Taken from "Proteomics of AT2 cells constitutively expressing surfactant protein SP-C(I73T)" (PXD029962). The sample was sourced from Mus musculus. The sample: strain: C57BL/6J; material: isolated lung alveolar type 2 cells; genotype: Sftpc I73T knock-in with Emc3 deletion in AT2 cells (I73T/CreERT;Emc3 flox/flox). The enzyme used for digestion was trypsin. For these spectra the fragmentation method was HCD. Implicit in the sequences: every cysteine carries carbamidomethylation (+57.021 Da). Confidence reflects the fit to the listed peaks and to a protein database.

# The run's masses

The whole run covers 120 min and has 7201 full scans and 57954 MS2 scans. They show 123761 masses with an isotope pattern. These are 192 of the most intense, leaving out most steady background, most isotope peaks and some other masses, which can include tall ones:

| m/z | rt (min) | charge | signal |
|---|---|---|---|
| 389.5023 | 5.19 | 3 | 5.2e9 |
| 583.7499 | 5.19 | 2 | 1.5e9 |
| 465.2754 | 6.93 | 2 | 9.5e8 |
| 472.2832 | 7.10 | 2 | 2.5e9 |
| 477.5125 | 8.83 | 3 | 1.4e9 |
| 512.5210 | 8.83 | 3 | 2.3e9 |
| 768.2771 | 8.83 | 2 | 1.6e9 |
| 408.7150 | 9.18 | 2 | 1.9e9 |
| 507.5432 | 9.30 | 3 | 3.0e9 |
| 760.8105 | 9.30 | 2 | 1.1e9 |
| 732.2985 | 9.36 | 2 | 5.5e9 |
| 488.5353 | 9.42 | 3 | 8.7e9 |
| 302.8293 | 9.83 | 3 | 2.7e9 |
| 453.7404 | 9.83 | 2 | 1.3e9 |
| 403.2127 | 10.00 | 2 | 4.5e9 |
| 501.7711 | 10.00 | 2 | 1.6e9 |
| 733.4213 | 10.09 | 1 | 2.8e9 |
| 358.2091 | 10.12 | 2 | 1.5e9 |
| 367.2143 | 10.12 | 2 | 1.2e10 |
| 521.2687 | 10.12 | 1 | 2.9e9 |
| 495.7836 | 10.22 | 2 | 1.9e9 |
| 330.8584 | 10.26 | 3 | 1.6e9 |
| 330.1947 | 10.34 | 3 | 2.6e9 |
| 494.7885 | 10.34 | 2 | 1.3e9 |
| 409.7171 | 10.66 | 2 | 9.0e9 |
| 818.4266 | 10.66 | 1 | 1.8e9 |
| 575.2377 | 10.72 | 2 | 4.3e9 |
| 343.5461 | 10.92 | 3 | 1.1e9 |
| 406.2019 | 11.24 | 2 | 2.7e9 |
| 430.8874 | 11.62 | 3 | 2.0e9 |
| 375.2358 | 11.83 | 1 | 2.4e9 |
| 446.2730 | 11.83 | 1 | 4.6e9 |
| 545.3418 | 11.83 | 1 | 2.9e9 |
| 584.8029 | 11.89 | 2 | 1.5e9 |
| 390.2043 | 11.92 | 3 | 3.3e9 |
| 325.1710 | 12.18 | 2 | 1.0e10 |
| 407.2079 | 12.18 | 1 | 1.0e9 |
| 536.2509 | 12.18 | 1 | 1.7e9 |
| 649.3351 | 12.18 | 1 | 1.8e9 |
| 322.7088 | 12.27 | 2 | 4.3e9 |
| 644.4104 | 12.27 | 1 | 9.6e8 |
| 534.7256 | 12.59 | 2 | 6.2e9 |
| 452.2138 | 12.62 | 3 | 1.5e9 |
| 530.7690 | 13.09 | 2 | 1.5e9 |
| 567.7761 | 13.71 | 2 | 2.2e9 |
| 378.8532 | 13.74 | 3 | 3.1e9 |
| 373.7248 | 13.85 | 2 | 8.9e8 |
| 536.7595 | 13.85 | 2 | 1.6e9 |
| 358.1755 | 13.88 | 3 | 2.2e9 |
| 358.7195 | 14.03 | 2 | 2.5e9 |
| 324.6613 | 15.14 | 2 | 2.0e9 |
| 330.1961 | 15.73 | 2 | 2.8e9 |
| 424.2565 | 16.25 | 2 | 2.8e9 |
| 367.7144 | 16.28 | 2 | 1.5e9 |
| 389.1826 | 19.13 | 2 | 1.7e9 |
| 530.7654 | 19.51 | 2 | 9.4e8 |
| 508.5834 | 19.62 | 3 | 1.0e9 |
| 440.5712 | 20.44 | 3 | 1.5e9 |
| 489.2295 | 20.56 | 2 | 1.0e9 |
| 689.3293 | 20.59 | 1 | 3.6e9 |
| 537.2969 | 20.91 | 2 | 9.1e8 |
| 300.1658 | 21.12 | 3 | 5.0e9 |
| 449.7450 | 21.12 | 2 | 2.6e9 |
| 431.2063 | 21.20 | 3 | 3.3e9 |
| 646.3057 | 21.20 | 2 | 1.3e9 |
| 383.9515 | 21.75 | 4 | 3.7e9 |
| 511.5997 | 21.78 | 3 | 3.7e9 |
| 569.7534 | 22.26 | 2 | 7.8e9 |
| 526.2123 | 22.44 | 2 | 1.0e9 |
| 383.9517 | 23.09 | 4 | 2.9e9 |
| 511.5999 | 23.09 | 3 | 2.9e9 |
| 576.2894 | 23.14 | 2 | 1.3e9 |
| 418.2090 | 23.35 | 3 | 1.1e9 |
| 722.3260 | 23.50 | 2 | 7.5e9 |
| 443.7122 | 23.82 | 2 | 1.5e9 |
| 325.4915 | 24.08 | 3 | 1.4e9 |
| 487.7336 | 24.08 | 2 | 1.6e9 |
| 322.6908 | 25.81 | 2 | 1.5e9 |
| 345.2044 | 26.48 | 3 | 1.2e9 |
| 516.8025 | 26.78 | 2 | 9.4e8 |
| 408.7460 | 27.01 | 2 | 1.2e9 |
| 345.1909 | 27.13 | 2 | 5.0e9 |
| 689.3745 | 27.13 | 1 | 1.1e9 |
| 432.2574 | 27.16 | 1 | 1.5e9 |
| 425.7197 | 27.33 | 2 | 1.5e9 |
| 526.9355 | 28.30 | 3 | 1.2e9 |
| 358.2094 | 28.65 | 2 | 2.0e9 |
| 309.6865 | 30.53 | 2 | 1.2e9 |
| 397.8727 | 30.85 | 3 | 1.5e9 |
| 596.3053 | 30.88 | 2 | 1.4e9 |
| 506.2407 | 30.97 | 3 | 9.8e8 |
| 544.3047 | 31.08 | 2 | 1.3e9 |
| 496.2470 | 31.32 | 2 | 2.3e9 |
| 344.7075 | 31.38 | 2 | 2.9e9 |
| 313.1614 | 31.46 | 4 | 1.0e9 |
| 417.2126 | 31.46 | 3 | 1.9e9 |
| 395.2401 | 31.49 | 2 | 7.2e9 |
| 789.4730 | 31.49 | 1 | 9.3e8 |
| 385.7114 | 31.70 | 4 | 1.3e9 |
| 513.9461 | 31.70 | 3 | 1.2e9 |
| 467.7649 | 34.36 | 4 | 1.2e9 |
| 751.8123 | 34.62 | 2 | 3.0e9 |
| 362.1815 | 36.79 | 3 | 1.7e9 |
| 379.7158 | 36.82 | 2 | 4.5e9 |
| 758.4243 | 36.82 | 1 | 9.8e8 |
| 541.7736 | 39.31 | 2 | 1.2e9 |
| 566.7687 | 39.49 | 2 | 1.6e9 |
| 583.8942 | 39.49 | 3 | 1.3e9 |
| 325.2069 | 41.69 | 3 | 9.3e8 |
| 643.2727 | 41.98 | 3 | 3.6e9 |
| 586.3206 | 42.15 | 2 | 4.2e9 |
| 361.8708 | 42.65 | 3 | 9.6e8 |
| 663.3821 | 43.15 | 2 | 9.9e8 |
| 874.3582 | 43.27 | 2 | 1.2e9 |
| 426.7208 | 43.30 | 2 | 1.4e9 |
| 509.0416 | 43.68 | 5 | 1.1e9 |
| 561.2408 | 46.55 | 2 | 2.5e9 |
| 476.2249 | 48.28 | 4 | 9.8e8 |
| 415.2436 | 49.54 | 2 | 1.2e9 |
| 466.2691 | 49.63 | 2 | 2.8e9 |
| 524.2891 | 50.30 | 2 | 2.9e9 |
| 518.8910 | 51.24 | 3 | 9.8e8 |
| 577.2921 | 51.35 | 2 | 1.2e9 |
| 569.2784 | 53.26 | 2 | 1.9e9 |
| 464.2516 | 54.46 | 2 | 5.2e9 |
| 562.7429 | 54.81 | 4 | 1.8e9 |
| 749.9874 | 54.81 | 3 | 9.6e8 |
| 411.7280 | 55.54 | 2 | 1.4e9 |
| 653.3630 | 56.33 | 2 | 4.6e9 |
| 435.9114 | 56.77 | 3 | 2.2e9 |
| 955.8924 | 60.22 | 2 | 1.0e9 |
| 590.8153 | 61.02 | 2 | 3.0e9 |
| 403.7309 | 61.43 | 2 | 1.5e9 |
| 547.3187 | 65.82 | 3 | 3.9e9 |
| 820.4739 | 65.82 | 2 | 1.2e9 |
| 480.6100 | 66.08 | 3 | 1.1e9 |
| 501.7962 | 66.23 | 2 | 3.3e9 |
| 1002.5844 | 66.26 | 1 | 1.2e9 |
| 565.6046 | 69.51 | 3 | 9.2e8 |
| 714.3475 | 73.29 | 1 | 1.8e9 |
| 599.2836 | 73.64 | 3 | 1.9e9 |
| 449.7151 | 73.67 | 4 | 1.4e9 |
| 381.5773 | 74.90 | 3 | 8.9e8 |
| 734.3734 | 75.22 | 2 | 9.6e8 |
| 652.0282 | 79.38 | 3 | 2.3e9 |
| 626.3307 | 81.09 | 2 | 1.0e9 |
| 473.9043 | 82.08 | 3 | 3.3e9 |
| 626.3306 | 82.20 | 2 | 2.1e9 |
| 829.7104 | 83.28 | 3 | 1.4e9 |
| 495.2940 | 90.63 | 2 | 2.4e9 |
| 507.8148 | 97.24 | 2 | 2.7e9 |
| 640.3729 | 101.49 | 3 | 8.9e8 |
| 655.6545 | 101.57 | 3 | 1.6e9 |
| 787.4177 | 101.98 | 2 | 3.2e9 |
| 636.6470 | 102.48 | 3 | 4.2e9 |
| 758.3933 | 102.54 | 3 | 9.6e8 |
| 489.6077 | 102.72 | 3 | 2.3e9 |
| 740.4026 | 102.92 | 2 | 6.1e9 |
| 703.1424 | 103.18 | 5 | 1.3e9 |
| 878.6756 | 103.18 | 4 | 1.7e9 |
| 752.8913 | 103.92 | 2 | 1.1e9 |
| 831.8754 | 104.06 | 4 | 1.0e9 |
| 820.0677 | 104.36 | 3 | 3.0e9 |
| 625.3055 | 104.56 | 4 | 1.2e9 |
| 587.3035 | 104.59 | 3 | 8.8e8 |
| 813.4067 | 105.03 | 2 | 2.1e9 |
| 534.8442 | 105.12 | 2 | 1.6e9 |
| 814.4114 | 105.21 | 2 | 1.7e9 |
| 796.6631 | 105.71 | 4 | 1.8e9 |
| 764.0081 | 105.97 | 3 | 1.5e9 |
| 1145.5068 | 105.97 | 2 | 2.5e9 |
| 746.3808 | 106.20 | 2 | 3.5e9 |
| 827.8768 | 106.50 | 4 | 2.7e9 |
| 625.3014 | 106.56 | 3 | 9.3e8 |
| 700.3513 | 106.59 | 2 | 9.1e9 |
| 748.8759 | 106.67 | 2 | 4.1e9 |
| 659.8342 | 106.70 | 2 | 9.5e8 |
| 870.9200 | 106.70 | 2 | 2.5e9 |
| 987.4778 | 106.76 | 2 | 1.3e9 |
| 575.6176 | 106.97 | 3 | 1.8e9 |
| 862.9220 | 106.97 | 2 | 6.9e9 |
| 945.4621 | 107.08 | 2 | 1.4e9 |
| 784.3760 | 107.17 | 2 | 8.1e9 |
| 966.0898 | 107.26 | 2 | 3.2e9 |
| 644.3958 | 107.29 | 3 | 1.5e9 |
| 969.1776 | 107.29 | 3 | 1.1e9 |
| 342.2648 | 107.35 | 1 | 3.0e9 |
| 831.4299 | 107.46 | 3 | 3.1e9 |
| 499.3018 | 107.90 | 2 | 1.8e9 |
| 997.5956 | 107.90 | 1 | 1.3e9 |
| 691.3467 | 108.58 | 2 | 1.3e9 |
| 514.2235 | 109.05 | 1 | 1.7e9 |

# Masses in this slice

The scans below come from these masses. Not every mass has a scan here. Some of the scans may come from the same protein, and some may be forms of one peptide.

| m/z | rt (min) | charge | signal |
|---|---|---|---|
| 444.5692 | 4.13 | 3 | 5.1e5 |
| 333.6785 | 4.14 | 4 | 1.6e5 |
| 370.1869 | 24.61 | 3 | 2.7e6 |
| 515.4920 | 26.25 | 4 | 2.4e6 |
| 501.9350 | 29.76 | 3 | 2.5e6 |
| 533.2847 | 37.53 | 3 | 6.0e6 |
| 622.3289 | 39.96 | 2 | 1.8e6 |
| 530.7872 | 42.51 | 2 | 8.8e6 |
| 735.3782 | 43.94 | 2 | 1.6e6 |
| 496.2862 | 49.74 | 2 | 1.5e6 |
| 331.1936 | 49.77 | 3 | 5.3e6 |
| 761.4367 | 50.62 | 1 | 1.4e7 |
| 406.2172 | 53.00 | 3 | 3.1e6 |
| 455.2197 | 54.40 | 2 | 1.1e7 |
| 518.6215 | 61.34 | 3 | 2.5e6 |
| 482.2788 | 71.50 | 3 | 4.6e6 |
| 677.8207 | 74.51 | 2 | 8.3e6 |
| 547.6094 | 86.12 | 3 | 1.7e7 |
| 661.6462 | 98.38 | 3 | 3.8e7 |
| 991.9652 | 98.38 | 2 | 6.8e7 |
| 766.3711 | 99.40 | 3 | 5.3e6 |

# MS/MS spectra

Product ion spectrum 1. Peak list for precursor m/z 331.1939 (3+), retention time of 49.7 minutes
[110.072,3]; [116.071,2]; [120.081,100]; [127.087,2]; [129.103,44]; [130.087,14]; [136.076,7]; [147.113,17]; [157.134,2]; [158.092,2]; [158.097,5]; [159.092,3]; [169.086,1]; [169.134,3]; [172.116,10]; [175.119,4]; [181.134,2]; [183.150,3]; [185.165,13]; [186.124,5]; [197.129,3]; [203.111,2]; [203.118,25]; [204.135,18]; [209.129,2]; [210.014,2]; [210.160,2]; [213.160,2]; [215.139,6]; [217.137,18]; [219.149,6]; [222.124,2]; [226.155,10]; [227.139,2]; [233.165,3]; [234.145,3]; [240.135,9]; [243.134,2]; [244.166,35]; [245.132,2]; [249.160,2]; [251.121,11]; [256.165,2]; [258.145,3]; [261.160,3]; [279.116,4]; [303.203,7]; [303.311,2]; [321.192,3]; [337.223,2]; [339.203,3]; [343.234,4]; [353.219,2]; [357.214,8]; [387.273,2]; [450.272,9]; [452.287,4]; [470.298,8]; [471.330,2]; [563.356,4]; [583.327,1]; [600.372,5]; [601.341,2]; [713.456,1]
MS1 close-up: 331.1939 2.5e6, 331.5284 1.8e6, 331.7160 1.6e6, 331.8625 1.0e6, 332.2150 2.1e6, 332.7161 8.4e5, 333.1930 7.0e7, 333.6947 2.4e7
Match: FMLEKVPK (prob. 0.99)
From: Propionyl-CoA carboxylase alpha chain, mitochondrial (Pcca, Q91ZA3)
Labelled peaks: 120.081 = imm. F; 129.103 = y1-H2O; 130.087 = y1-NH3; 147.113 = y1; 226.155 = y2-H2O; 227.139 = y2-NH3; 244.166 = y2; 251.121 = a2; 279.116 = b2; 339.203 = int. EKV-H2O; 343.234 = y3; 357.214 = int. EKV; 470.298 = int. LEKV; 471.330 = y4; 600.372 = y5; 713.456 = y6

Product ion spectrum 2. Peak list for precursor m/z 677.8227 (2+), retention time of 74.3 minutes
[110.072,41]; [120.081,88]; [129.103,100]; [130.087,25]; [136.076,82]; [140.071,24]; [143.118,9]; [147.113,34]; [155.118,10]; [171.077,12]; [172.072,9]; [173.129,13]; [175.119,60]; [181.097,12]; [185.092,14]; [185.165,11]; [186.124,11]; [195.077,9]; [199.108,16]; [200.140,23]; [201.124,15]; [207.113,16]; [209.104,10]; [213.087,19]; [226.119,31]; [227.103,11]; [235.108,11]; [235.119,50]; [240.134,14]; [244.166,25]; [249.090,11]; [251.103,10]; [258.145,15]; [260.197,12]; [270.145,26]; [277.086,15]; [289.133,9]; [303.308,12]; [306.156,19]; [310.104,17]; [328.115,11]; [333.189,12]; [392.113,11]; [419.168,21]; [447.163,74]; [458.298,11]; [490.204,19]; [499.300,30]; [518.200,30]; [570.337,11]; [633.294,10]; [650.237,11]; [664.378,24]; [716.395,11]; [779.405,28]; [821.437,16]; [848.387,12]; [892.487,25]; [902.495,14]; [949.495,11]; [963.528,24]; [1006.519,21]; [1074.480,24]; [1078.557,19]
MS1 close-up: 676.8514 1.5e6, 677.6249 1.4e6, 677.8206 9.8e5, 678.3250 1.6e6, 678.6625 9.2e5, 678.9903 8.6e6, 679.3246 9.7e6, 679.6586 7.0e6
Match: M(ox)EDALDNYVIR (prob. 0.99)
From: Propionyl-CoA carboxylase alpha chain, mitochondrial (Pcca, Q91ZA3)
Labelled peaks: 136.076 = imm. Y; 175.119 = y1; 213.087 = b2-CH4SO; 249.090 = a2; 277.086 = b2; 328.115 = b3-CH4SO; 392.113 = b3; 664.378 = y5; 779.405 = y6; 892.487 = y7; 963.528 = y8; 1078.557 = y9

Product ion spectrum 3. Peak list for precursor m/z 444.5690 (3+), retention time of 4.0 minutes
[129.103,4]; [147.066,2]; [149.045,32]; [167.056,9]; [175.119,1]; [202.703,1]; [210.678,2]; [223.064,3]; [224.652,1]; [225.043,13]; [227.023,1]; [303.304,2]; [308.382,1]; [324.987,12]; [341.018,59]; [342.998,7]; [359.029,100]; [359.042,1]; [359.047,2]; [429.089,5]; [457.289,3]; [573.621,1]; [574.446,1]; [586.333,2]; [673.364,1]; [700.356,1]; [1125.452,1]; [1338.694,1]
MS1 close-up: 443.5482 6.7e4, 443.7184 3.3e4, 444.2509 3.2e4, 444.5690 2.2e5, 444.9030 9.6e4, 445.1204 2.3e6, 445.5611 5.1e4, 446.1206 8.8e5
Match: KTAEQTSEGRPK (prob. 0.90)
From: Protein cordon-bleu (Cobl, Q5NBX1)
Labelled peaks: 129.103 = y1-H2O; 457.289 = y4; 586.333 = y5; 673.364 = y6

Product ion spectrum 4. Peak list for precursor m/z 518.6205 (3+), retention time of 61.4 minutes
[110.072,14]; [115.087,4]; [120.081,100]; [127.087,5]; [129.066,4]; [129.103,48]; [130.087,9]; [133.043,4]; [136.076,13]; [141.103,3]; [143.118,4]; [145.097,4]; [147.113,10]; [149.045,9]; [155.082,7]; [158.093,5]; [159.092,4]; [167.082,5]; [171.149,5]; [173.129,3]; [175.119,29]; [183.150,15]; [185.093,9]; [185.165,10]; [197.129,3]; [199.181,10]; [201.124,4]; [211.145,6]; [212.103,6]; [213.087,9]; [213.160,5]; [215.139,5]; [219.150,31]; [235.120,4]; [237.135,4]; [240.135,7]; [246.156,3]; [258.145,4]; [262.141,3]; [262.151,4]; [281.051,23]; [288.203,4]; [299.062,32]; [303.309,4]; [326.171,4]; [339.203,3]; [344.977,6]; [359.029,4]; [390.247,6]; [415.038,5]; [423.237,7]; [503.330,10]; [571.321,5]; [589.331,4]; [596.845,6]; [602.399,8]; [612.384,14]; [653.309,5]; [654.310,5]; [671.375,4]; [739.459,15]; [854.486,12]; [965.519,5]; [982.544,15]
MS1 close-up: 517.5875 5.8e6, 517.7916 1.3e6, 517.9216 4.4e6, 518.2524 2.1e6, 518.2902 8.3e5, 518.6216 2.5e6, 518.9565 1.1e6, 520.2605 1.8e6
Match: FVDPIQDHVLSKR (prob. 0.99)
From: Afadin (Afdn, Q9QZQ1)
Labelled peaks: 110.072 = imm. H; 120.081 = imm. F; 158.093 = y1-NH3; 175.119 = y1; 219.150 = a2; 326.171 = int. DPI; 339.203 = int. PIQ; 390.247 = y3; 503.330 = y4; 596.845 = y10++; 602.399 = y5; 739.459 = y6; 854.486 = y7; 965.519 = y8-NH3; 982.544 = y8

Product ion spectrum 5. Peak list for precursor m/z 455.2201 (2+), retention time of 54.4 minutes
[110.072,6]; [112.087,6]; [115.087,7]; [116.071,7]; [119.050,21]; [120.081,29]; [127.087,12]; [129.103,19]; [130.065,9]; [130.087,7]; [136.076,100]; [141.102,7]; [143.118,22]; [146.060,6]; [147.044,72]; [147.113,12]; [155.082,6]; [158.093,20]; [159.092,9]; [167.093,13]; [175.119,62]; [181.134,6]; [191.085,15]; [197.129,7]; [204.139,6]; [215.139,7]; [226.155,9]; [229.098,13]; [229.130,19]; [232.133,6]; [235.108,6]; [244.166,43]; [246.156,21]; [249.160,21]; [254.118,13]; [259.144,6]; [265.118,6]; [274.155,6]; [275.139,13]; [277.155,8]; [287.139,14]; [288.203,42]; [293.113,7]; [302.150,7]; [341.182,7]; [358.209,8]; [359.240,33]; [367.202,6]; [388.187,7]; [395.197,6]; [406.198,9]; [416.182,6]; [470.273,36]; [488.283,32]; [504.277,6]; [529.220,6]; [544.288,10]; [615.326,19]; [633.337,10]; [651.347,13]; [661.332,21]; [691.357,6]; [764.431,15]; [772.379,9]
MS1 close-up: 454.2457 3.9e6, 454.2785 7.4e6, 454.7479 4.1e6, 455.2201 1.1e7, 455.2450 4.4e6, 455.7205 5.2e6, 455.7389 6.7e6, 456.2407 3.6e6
Match: M(ox)AFWNPK (prob. 0.90)
From: Glutathione S-transferase Mu 2 (Gstm2, P15626)
Labelled peaks: 120.081 = imm. F; 129.103 = y1-H2O; 130.087 = y1-NH3; 147.113 = y1; 155.082 = b2-CH4SO; 159.092 = imm. W; 191.085 = a2; 226.155 = y2-H2O; 244.166 = y2; 302.150 = b3-CH4SO; 341.182 = y3-NH3; 358.209 = y3; 544.288 = y4; 691.357 = y5

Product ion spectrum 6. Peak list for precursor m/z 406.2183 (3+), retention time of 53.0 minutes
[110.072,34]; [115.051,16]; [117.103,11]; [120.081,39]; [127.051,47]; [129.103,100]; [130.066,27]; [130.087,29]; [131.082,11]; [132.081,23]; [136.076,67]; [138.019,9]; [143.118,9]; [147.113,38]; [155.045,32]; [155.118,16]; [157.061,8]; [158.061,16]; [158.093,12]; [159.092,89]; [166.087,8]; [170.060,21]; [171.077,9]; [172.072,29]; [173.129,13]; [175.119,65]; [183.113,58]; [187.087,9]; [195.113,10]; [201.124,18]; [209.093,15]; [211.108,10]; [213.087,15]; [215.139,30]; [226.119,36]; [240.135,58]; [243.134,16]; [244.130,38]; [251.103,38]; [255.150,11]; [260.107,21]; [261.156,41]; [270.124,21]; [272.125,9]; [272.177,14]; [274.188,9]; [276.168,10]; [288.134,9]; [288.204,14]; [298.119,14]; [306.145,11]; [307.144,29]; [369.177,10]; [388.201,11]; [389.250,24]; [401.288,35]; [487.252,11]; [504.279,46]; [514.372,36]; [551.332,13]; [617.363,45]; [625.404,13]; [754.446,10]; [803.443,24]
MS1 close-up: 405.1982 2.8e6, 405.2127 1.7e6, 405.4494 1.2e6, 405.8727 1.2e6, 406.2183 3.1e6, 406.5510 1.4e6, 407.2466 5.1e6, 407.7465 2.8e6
Match: GNLEWLDKNK (prob. 0.98)
From: Vacuolar protein-sorting-associated protein 25 (Vps25, Q9CQ80)
Labelled peaks: 129.103 = y1-H2O; 130.087 = y1-NH3; 131.082 = y2++; 147.113 = y1; 155.045 = b2-NH3; 159.092 = imm. W; 172.072 = b2; 244.130 = y2-NH3; 261.156 = y2; 389.250 = y3; 487.252 = y4-NH3; 504.279 = y4; 617.363 = y5; 803.443 = y6

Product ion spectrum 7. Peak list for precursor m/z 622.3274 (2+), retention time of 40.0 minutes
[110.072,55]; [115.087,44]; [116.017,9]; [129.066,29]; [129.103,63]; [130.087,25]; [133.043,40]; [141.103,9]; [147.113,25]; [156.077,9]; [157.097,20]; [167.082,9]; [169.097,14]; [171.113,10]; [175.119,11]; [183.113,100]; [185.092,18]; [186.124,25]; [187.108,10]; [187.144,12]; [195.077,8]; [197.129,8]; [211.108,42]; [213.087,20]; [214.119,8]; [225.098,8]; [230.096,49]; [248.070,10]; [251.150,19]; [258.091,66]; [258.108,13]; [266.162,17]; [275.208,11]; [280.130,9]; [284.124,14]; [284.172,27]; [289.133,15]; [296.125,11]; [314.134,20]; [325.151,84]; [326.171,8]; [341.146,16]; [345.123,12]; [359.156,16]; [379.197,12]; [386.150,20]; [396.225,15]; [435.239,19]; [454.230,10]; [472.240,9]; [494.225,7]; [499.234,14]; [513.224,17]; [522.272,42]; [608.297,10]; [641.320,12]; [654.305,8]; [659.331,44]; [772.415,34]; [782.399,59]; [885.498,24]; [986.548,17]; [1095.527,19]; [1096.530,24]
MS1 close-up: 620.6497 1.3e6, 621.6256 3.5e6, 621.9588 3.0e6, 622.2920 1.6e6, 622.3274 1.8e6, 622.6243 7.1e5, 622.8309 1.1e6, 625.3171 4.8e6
Match: GAETLLHSCKK (prob. 0.99)
From: Cytosolic non-specific dipeptidase (Cndp2, Q9D1A2)
Labelled peaks: 110.072 = imm. H; 129.066 = b2; 129.103 = y1-H2O; 130.087 = y1-NH3; 133.043 = imm. C(cam); 147.113 = y1; 258.108 = b3; 275.208 = y2; 341.146 = b4-H2O; 359.156 = b4; 435.239 = y3; 454.230 = b5-H2O; 472.240 = b5; 513.224 = int. HSCK; 522.272 = y4; 641.320 = y5-H2O; 659.331 = y5; 772.415 = y6; 885.498 = y7; 986.548 = y8

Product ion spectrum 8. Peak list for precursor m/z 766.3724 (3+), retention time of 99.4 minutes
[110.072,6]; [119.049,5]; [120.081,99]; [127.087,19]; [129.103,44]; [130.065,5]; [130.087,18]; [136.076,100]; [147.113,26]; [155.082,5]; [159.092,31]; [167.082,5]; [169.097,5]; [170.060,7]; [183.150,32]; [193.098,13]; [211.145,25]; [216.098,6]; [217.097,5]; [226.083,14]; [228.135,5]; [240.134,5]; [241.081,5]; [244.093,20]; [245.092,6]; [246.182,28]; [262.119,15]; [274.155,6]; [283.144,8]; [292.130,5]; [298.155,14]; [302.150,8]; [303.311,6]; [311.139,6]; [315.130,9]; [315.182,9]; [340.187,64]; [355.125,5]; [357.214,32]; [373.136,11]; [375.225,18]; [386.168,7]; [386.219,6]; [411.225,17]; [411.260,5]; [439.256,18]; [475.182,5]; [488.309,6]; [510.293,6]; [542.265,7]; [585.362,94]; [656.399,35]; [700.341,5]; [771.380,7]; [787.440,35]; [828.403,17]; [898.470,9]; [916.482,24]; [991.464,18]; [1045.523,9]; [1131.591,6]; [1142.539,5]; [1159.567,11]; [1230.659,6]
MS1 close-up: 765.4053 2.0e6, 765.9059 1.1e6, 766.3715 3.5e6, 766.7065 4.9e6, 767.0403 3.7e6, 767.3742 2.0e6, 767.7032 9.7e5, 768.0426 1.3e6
Match: WKAANEAGYFNEEMAPIEVK (prob. 0.99)
From: 3-ketoacyl-CoA thiolase, mitochondrial (Acaa2, Q8BWT1)
Labelled peaks: 120.081 = imm. F; 129.103 = y1-H2O; 130.087 = y1-NH3; 136.076 = imm. Y; 147.113 = y1; 159.092 = imm. W; 169.097 = int. AP; 183.150 = int. PI-CO; 211.145 = int. PI; 216.098 = int. NE-CO; 226.083 = int. NE-H2O; 244.093 = int. NE; 246.182 = y2; 262.119 = int. FN; 283.144 = int. YF-CO; 292.130 = int. AGY; 298.155 = b2-NH3; 311.139 = int. YF; 315.130 = int. ANE; 315.182 = b2; 340.187 = int. PIE; 355.125 = int. NEE-H2O; 357.214 = y3-H2O; 373.136 = int. NEE; 375.225 = y3; 386.168 = int. AANE; 386.219 = b3; 411.225 = int. APIE; 439.256 = int. PIEV; 488.309 = y4; 585.362 = y5; 656.399 = y6; 700.341 = b6; 771.380 = b7; 787.440 = y7; 828.403 = b8; 898.470 = y8-H2O; 916.482 = y8; 991.464 = b9; 1045.523 = y9; 1142.539 = y10-NH3; 1159.567 = y10

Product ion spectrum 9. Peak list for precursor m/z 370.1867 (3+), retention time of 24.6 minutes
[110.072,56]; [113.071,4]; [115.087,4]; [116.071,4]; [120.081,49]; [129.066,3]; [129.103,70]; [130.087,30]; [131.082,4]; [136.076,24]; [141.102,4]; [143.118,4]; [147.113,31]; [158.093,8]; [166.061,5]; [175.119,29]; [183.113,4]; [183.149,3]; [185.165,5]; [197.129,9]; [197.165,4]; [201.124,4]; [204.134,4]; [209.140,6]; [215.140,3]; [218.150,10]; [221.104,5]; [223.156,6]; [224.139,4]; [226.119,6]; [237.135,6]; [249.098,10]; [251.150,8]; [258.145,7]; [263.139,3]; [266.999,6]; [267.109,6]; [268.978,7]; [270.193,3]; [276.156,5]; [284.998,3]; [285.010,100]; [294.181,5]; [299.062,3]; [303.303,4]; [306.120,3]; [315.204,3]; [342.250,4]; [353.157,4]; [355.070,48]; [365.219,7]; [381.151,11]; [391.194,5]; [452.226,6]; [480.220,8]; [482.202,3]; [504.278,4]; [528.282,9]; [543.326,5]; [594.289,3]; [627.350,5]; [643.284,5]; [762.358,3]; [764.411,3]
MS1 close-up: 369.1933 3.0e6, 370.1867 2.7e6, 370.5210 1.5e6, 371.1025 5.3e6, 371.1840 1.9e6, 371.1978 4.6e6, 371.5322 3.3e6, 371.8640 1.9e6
Match: TGGEHVYFAK (prob. 0.99)
From: THO complex subunit 1 (Thoc1, Q8R3N6)
Labelled peaks: 110.072 = imm. H; 120.081 = imm. F; 129.103 = y1-H2O; 130.087 = y1-NH3; 131.082 = a2; 136.076 = imm. Y; 147.113 = y1; 183.113 = y3++; 201.124 = y2-NH3; 218.150 = y2; 365.219 = y3; 381.151 = int. GGEH; 482.202 = b5; 528.282 = y4; 627.350 = y5; 764.411 = y6

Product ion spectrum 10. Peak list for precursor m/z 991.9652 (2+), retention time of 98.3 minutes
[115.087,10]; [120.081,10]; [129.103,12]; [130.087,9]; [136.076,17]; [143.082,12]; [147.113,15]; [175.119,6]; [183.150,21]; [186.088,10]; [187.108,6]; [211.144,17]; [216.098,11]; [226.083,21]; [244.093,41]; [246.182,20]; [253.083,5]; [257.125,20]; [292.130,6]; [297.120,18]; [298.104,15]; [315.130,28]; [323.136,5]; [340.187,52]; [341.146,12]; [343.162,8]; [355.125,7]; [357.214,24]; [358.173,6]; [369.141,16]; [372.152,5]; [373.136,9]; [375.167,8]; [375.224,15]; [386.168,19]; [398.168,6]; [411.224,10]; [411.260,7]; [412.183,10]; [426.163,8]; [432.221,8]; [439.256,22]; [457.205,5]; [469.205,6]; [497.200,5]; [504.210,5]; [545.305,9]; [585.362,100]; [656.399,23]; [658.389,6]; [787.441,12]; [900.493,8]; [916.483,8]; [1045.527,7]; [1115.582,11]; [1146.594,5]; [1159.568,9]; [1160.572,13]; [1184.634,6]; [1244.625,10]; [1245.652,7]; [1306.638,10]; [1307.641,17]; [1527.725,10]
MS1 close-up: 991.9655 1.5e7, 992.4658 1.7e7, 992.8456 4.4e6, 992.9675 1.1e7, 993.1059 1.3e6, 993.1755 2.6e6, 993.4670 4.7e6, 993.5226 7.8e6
Relative to scan 8, the neutral mass is about 314.18 Da lighter. Shared peaks include scan 8's y2, y3, y5, y6, y7, y8, y9 and y10. Moved by the same mass: scan 8's b6 to 386.168 (b4 here), b7 to 457.205 (b5 here).
Match: AANEAGYFNEEMAPIEVK (prob. 0.99)
From: 3-ketoacyl-CoA thiolase, mitochondrial (Acaa2, Q8BWT1)
Labelled peaks: 115.087 = a2; 120.081 = imm. F; 129.103 = y1-H2O; 130.087 = y1-NH3; 136.076 = imm. Y; 143.082 = b2; 147.113 = y1; 183.150 = int. PI-CO; 186.088 = int. AN; 211.144 = int. PI; 216.098 = int. NE-CO; 226.083 = int. NE-H2O; 244.093 = int. NE; 246.182 = y2; 257.125 = b3; 292.130 = int. AGY; 297.120 = int. ANE-H2O; 315.130 = int. ANE; 340.187 = int. PIE; 355.125 = int. NEE-H2O; 357.214 = y3-H2O; 358.173 = a4; 369.141 = b4-NH3; 372.152 = int. NEAG; 373.136 = int. NEE; 375.224 = y3; 386.168 = b4; 411.224 = int. APIE; 439.256 = int. PIEV; 457.205 = b5; 497.200 = b6-NH3; 585.362 = y5; 656.399 = y6; 787.441 = y7; 916.483 = y8; 1045.527 = y9; 1159.568 = y10; 1160.572 = y10 13C; 1306.638 = y11

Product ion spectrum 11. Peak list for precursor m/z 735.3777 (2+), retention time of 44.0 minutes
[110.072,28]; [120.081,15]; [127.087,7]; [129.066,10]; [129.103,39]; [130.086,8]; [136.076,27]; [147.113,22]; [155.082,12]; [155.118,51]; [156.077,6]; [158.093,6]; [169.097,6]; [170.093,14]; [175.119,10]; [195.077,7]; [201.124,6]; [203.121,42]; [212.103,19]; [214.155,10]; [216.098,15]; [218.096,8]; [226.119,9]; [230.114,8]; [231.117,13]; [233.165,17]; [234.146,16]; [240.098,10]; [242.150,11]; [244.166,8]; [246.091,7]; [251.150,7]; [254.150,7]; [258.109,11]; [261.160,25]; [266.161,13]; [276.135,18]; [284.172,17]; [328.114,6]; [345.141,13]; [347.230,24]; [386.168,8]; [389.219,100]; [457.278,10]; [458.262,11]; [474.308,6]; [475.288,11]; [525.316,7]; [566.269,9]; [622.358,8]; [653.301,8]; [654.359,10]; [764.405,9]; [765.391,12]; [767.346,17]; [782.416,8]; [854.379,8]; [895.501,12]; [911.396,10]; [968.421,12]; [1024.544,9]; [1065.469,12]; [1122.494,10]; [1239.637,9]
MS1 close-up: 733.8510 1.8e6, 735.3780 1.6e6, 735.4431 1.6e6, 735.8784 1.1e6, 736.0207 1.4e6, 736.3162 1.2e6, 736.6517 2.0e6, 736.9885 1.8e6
Match: VMSQEIQEQLHK (prob. 0.99)
From: Cytoplasmic dynein 1 heavy chain 1 (Dync1h1, Q9JHU4)
Labelled peaks: 110.072 = imm. H; 129.103 = y1-H2O; 130.086 = y1-NH3; 147.113 = y1; 203.121 = a2; 231.117 = b2; 266.161 = y2-H2O; 284.172 = y2; 345.141 = int. SQE; 386.168 = int. QEQ; 525.316 = y4; 654.359 = y5; 764.405 = y6-H2O; 765.391 = y6-NH3; 782.416 = y6; 895.501 = y7; 1024.544 = y8; 1239.637 = y10

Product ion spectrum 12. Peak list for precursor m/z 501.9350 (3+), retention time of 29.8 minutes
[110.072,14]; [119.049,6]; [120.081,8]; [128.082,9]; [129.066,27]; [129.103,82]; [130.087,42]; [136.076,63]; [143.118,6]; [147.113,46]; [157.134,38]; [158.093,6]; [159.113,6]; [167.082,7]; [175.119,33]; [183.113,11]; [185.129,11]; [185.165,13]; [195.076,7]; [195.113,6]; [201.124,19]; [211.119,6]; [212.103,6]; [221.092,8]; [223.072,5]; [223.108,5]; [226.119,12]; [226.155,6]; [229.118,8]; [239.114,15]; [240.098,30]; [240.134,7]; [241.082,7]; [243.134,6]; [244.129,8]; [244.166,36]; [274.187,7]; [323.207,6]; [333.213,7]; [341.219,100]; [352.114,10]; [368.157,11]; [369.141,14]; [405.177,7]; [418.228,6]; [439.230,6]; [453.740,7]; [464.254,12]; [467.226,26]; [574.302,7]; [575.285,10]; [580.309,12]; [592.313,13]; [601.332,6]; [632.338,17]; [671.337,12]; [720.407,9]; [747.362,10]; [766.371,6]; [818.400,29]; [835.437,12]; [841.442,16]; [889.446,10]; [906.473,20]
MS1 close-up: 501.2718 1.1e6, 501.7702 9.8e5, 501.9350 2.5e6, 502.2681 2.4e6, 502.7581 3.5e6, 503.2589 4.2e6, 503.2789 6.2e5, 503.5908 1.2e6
Match: QQEVIADKQMSVK (prob. 0.99)
From: Cytoplasmic dynein 1 heavy chain 1 (Dync1h1, Q9JHU4)
Labelled peaks: 129.103 = y1-H2O; 130.087 = y1-NH3; 147.113 = y1; 239.114 = b2-H2O; 240.098 = b2-NH3; 333.213 = y3; 368.157 = b3-H2O; 369.141 = b3-NH3; 453.740 = y8++; 464.254 = y4; 467.226 = b4-H2O; 574.302 = y5-H2O; 575.285 = y5-NH3; 580.309 = b5-H2O; 592.313 = y5; 720.407 = y6; 766.371 = b7-H2O; 835.437 = y7; 889.446 = y8-NH3; 906.473 = y8

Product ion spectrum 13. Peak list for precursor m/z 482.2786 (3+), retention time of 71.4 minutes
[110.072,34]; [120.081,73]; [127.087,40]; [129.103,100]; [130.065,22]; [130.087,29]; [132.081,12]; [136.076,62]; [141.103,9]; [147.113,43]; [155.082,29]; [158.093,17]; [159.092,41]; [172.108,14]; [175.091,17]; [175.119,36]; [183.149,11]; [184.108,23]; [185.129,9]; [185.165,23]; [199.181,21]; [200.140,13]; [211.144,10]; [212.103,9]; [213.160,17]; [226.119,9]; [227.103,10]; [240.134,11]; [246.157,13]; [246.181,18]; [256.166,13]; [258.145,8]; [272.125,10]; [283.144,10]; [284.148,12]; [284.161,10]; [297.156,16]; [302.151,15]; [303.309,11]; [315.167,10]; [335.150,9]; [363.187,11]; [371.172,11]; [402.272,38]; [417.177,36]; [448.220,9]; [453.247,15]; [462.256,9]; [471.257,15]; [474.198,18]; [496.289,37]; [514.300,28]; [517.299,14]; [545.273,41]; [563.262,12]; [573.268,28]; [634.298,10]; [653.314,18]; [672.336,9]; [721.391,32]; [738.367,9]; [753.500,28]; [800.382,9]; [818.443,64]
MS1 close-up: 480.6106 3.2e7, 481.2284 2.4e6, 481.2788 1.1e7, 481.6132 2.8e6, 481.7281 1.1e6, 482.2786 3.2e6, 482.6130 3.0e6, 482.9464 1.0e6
Match: AKVNTIPGFDGVVK (prob. 0.99)
From: Propionyl-CoA carboxylase alpha chain, mitochondrial (Pcca, Q91ZA3)
Labelled peaks: 120.081 = imm. F; 129.103 = y1-H2O; 130.087 = y1-NH3; 141.103 = b3-H2O++; 147.113 = y1; 200.140 = b2; 246.181 = y2; 256.166 = int. GVV; 272.125 = int. DGV; 297.156 = int. VNT-H2O; 302.151 = int. PGF; 315.167 = int. VNT; 402.272 = y4; 417.177 = int. PGFD; 474.198 = int. PGFDG; 496.289 = b5-H2O; 514.300 = b5; 517.299 = y5; 573.268 = int. PGFDGV; 721.391 = y7; 818.443 = y8

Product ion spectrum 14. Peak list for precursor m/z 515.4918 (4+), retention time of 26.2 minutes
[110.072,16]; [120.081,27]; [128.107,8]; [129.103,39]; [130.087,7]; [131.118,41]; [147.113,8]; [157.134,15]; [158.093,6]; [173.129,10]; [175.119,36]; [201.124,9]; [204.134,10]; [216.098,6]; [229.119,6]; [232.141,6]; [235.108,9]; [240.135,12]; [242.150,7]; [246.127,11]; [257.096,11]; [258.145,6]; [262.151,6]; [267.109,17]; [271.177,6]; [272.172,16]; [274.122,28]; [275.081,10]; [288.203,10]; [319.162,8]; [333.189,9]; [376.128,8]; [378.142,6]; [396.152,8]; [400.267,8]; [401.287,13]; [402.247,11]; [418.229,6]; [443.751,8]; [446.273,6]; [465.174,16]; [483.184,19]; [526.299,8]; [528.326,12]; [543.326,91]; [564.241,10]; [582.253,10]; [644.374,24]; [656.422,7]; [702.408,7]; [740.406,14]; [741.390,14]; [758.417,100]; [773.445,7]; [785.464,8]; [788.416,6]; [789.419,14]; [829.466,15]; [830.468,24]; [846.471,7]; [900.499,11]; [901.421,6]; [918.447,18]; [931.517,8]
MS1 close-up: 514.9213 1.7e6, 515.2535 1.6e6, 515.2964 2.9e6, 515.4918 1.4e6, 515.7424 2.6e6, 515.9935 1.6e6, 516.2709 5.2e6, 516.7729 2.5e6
Match: HEESVADDFEDEKQKPR (prob. 0.99)
From: DNA repair protein complementing XP-C cells homolog (Xpc, P51612)
Labelled peaks: 110.072 = imm. H; 120.081 = imm. F; 158.093 = y1-NH3; 175.119 = y1; 240.135 = int. SVA-H2O; 258.145 = int. SVA; 267.109 = b2; 272.172 = y2; 378.142 = b3-H2O; 396.152 = b3; 400.267 = y3; 465.174 = b4-H2O; 483.184 = b4; 528.326 = y4; 564.241 = b5-H2O; 582.253 = b5; 656.422 = y5; 785.464 = y6; 900.499 = y7

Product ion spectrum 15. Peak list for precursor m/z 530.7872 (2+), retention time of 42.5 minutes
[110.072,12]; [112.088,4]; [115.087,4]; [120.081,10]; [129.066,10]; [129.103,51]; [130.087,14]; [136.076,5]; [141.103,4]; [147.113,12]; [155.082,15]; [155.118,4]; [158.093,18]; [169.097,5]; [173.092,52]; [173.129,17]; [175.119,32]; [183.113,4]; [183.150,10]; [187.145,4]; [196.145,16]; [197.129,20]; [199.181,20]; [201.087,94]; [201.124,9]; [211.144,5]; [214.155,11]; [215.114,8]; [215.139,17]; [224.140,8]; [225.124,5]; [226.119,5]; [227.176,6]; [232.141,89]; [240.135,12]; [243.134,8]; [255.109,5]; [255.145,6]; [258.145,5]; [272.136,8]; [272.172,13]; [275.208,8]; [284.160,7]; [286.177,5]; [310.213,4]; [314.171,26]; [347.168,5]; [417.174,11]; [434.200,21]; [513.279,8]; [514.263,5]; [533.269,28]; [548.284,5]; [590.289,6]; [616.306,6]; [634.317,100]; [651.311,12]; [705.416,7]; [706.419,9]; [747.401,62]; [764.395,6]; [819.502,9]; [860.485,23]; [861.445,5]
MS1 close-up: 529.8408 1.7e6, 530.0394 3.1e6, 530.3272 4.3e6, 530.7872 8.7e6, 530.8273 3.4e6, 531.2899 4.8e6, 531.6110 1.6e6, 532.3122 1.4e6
Match: AEIITVSDGR (prob. 0.99)
From: Vacuolar protein-sorting-associated protein 25 (Vps25, Q9CQ80)
Labelled peaks: 112.088 = imm. R-NH3; 158.093 = y1-NH3; 173.092 = a2; 173.129 = int. TV-CO; 175.119 = y1; 183.113 = int. TV-H2O; 187.145 = int. IT-CO; 197.129 = int. IT-H2O; 199.181 = int. II-CO; 201.087 = b2; 201.124 = int. TV; 215.114 = y2-NH3; 215.139 = int. IT; 225.124 = int. EI-H2O; 227.176 = int. II; 232.141 = y2; 243.134 = int. EI; 286.177 = a3; 314.171 = b3; 347.168 = y3; 417.174 = y4-NH3; 434.200 = y4; 533.269 = y5; 616.306 = y6-H2O; 634.317 = y6; 747.401 = y7; 860.485 = y8

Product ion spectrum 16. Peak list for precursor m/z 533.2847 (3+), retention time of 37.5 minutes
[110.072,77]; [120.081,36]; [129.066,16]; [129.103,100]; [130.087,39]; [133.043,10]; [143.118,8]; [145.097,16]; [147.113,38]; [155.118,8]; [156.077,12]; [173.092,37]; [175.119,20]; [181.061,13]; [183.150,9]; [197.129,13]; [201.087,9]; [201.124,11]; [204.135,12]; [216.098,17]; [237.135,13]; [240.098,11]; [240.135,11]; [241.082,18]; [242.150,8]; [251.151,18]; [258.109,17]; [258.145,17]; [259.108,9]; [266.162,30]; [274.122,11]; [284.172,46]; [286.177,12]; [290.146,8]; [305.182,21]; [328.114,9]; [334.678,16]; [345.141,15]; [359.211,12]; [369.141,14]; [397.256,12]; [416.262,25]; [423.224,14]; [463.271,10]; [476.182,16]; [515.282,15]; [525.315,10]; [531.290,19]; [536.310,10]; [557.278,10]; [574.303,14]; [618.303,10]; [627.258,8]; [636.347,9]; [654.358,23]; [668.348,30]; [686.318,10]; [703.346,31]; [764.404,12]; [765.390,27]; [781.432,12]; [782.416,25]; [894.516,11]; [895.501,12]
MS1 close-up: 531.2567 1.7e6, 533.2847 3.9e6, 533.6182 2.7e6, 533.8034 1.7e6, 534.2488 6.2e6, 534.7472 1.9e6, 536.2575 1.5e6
Compared with scan 11, this peptide measures about 128.09 Da heavier. The peaks in common include that scan's y1, y2, y4, y5, y6 and y7. Moved by the same mass: that scan's b2 to 359.211 (b3 here).
Match: KVMSQEIQEQLHK (prob. 0.99)
From: Cytoplasmic dynein 1 heavy chain 1 (Dync1h1, Q9JHU4)
Labelled peaks: 110.072 = imm. H; 129.103 = y1-H2O; 130.087 = y1-NH3; 147.113 = y1; 266.162 = y2-H2O; 284.172 = y2; 345.141 = int. SQE; 359.211 = b3; 397.256 = y3; 476.182 = int. MSQE; 525.315 = y4; 557.278 = b5-NH3; 574.303 = b5; 636.347 = y5-H2O; 654.358 = y5; 686.318 = b6-NH3; 703.346 = b6; 764.404 = y6-H2O; 765.390 = y6-NH3; 782.416 = y6; 895.501 = y7

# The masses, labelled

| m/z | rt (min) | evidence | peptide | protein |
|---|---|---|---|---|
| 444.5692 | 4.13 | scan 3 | KTAEQTSEGRPK | Cobl |
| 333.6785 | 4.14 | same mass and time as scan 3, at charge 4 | KTAEQTSEGRPK | Cobl |
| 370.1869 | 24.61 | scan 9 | TGGEHVYFAK | Thoc1 |
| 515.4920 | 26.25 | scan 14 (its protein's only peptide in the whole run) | HEESVADDFEDEKQKPR | Xpc (rests on one peptide) |
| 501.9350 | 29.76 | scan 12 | QQEVIADKQMSVK | Dync1h1 |
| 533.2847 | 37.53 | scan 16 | KVMSQEIQEQLHK | Dync1h1 |
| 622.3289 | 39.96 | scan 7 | GAETLLHSCKK | Cndp2 |
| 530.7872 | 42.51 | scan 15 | AEIITVSDGR | Vps25 |
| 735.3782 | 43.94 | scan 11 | VMSQEIQEQLHK | Dync1h1 |
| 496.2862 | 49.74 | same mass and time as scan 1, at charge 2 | FMLEKVPK | Pcca |
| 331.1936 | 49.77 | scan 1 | FMLEKVPK | Pcca |
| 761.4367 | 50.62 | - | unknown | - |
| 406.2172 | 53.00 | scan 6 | GNLEWLDKNK | Vps25 |
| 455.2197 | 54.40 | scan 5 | M(ox)AFWNPK | Gstm2 |
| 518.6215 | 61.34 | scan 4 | FVDPIQDHVLSKR | Afdn |
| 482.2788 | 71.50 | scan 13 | AKVNTIPGFDGVVK | Pcca |
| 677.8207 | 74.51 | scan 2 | M(ox)EDALDNYVIR | Pcca |
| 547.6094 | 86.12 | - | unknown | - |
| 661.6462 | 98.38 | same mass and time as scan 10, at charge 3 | AANEAGYFNEEMAPIEVK | Acaa2 |
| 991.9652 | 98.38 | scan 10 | AANEAGYFNEEMAPIEVK | Acaa2 |
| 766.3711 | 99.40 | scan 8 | WKAANEAGYFNEEMAPIEVK | Acaa2 |

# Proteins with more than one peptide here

- Scans 1, 2 and 13: 3 peptides of Propionyl-CoA carboxylase alpha chain, mitochondrial (Pcca, Q91ZA3). These scans cover residues 183-196, 462-472 and 645-652 of its 724 residues.
- Scans 6 and 15: 2 peptides of Vacuolar protein-sorting-associated protein 25 (Vps25, Q9CQ80). These scans cover residues 85-94 and 162-171 of its 176 residues.
- Scans 8 and 10: 2 peptides of 3-ketoacyl-CoA thiolase, mitochondrial (Acaa2, Q8BWT1). These scans cover residues 190-209 of its 397 residues.
- Scans 11, 12 and 16: 3 peptides of Cytoplasmic dynein 1 heavy chain 1 (Dync1h1, Q9JHU4). These scans cover residues 3252-3277 of its 4644 residues.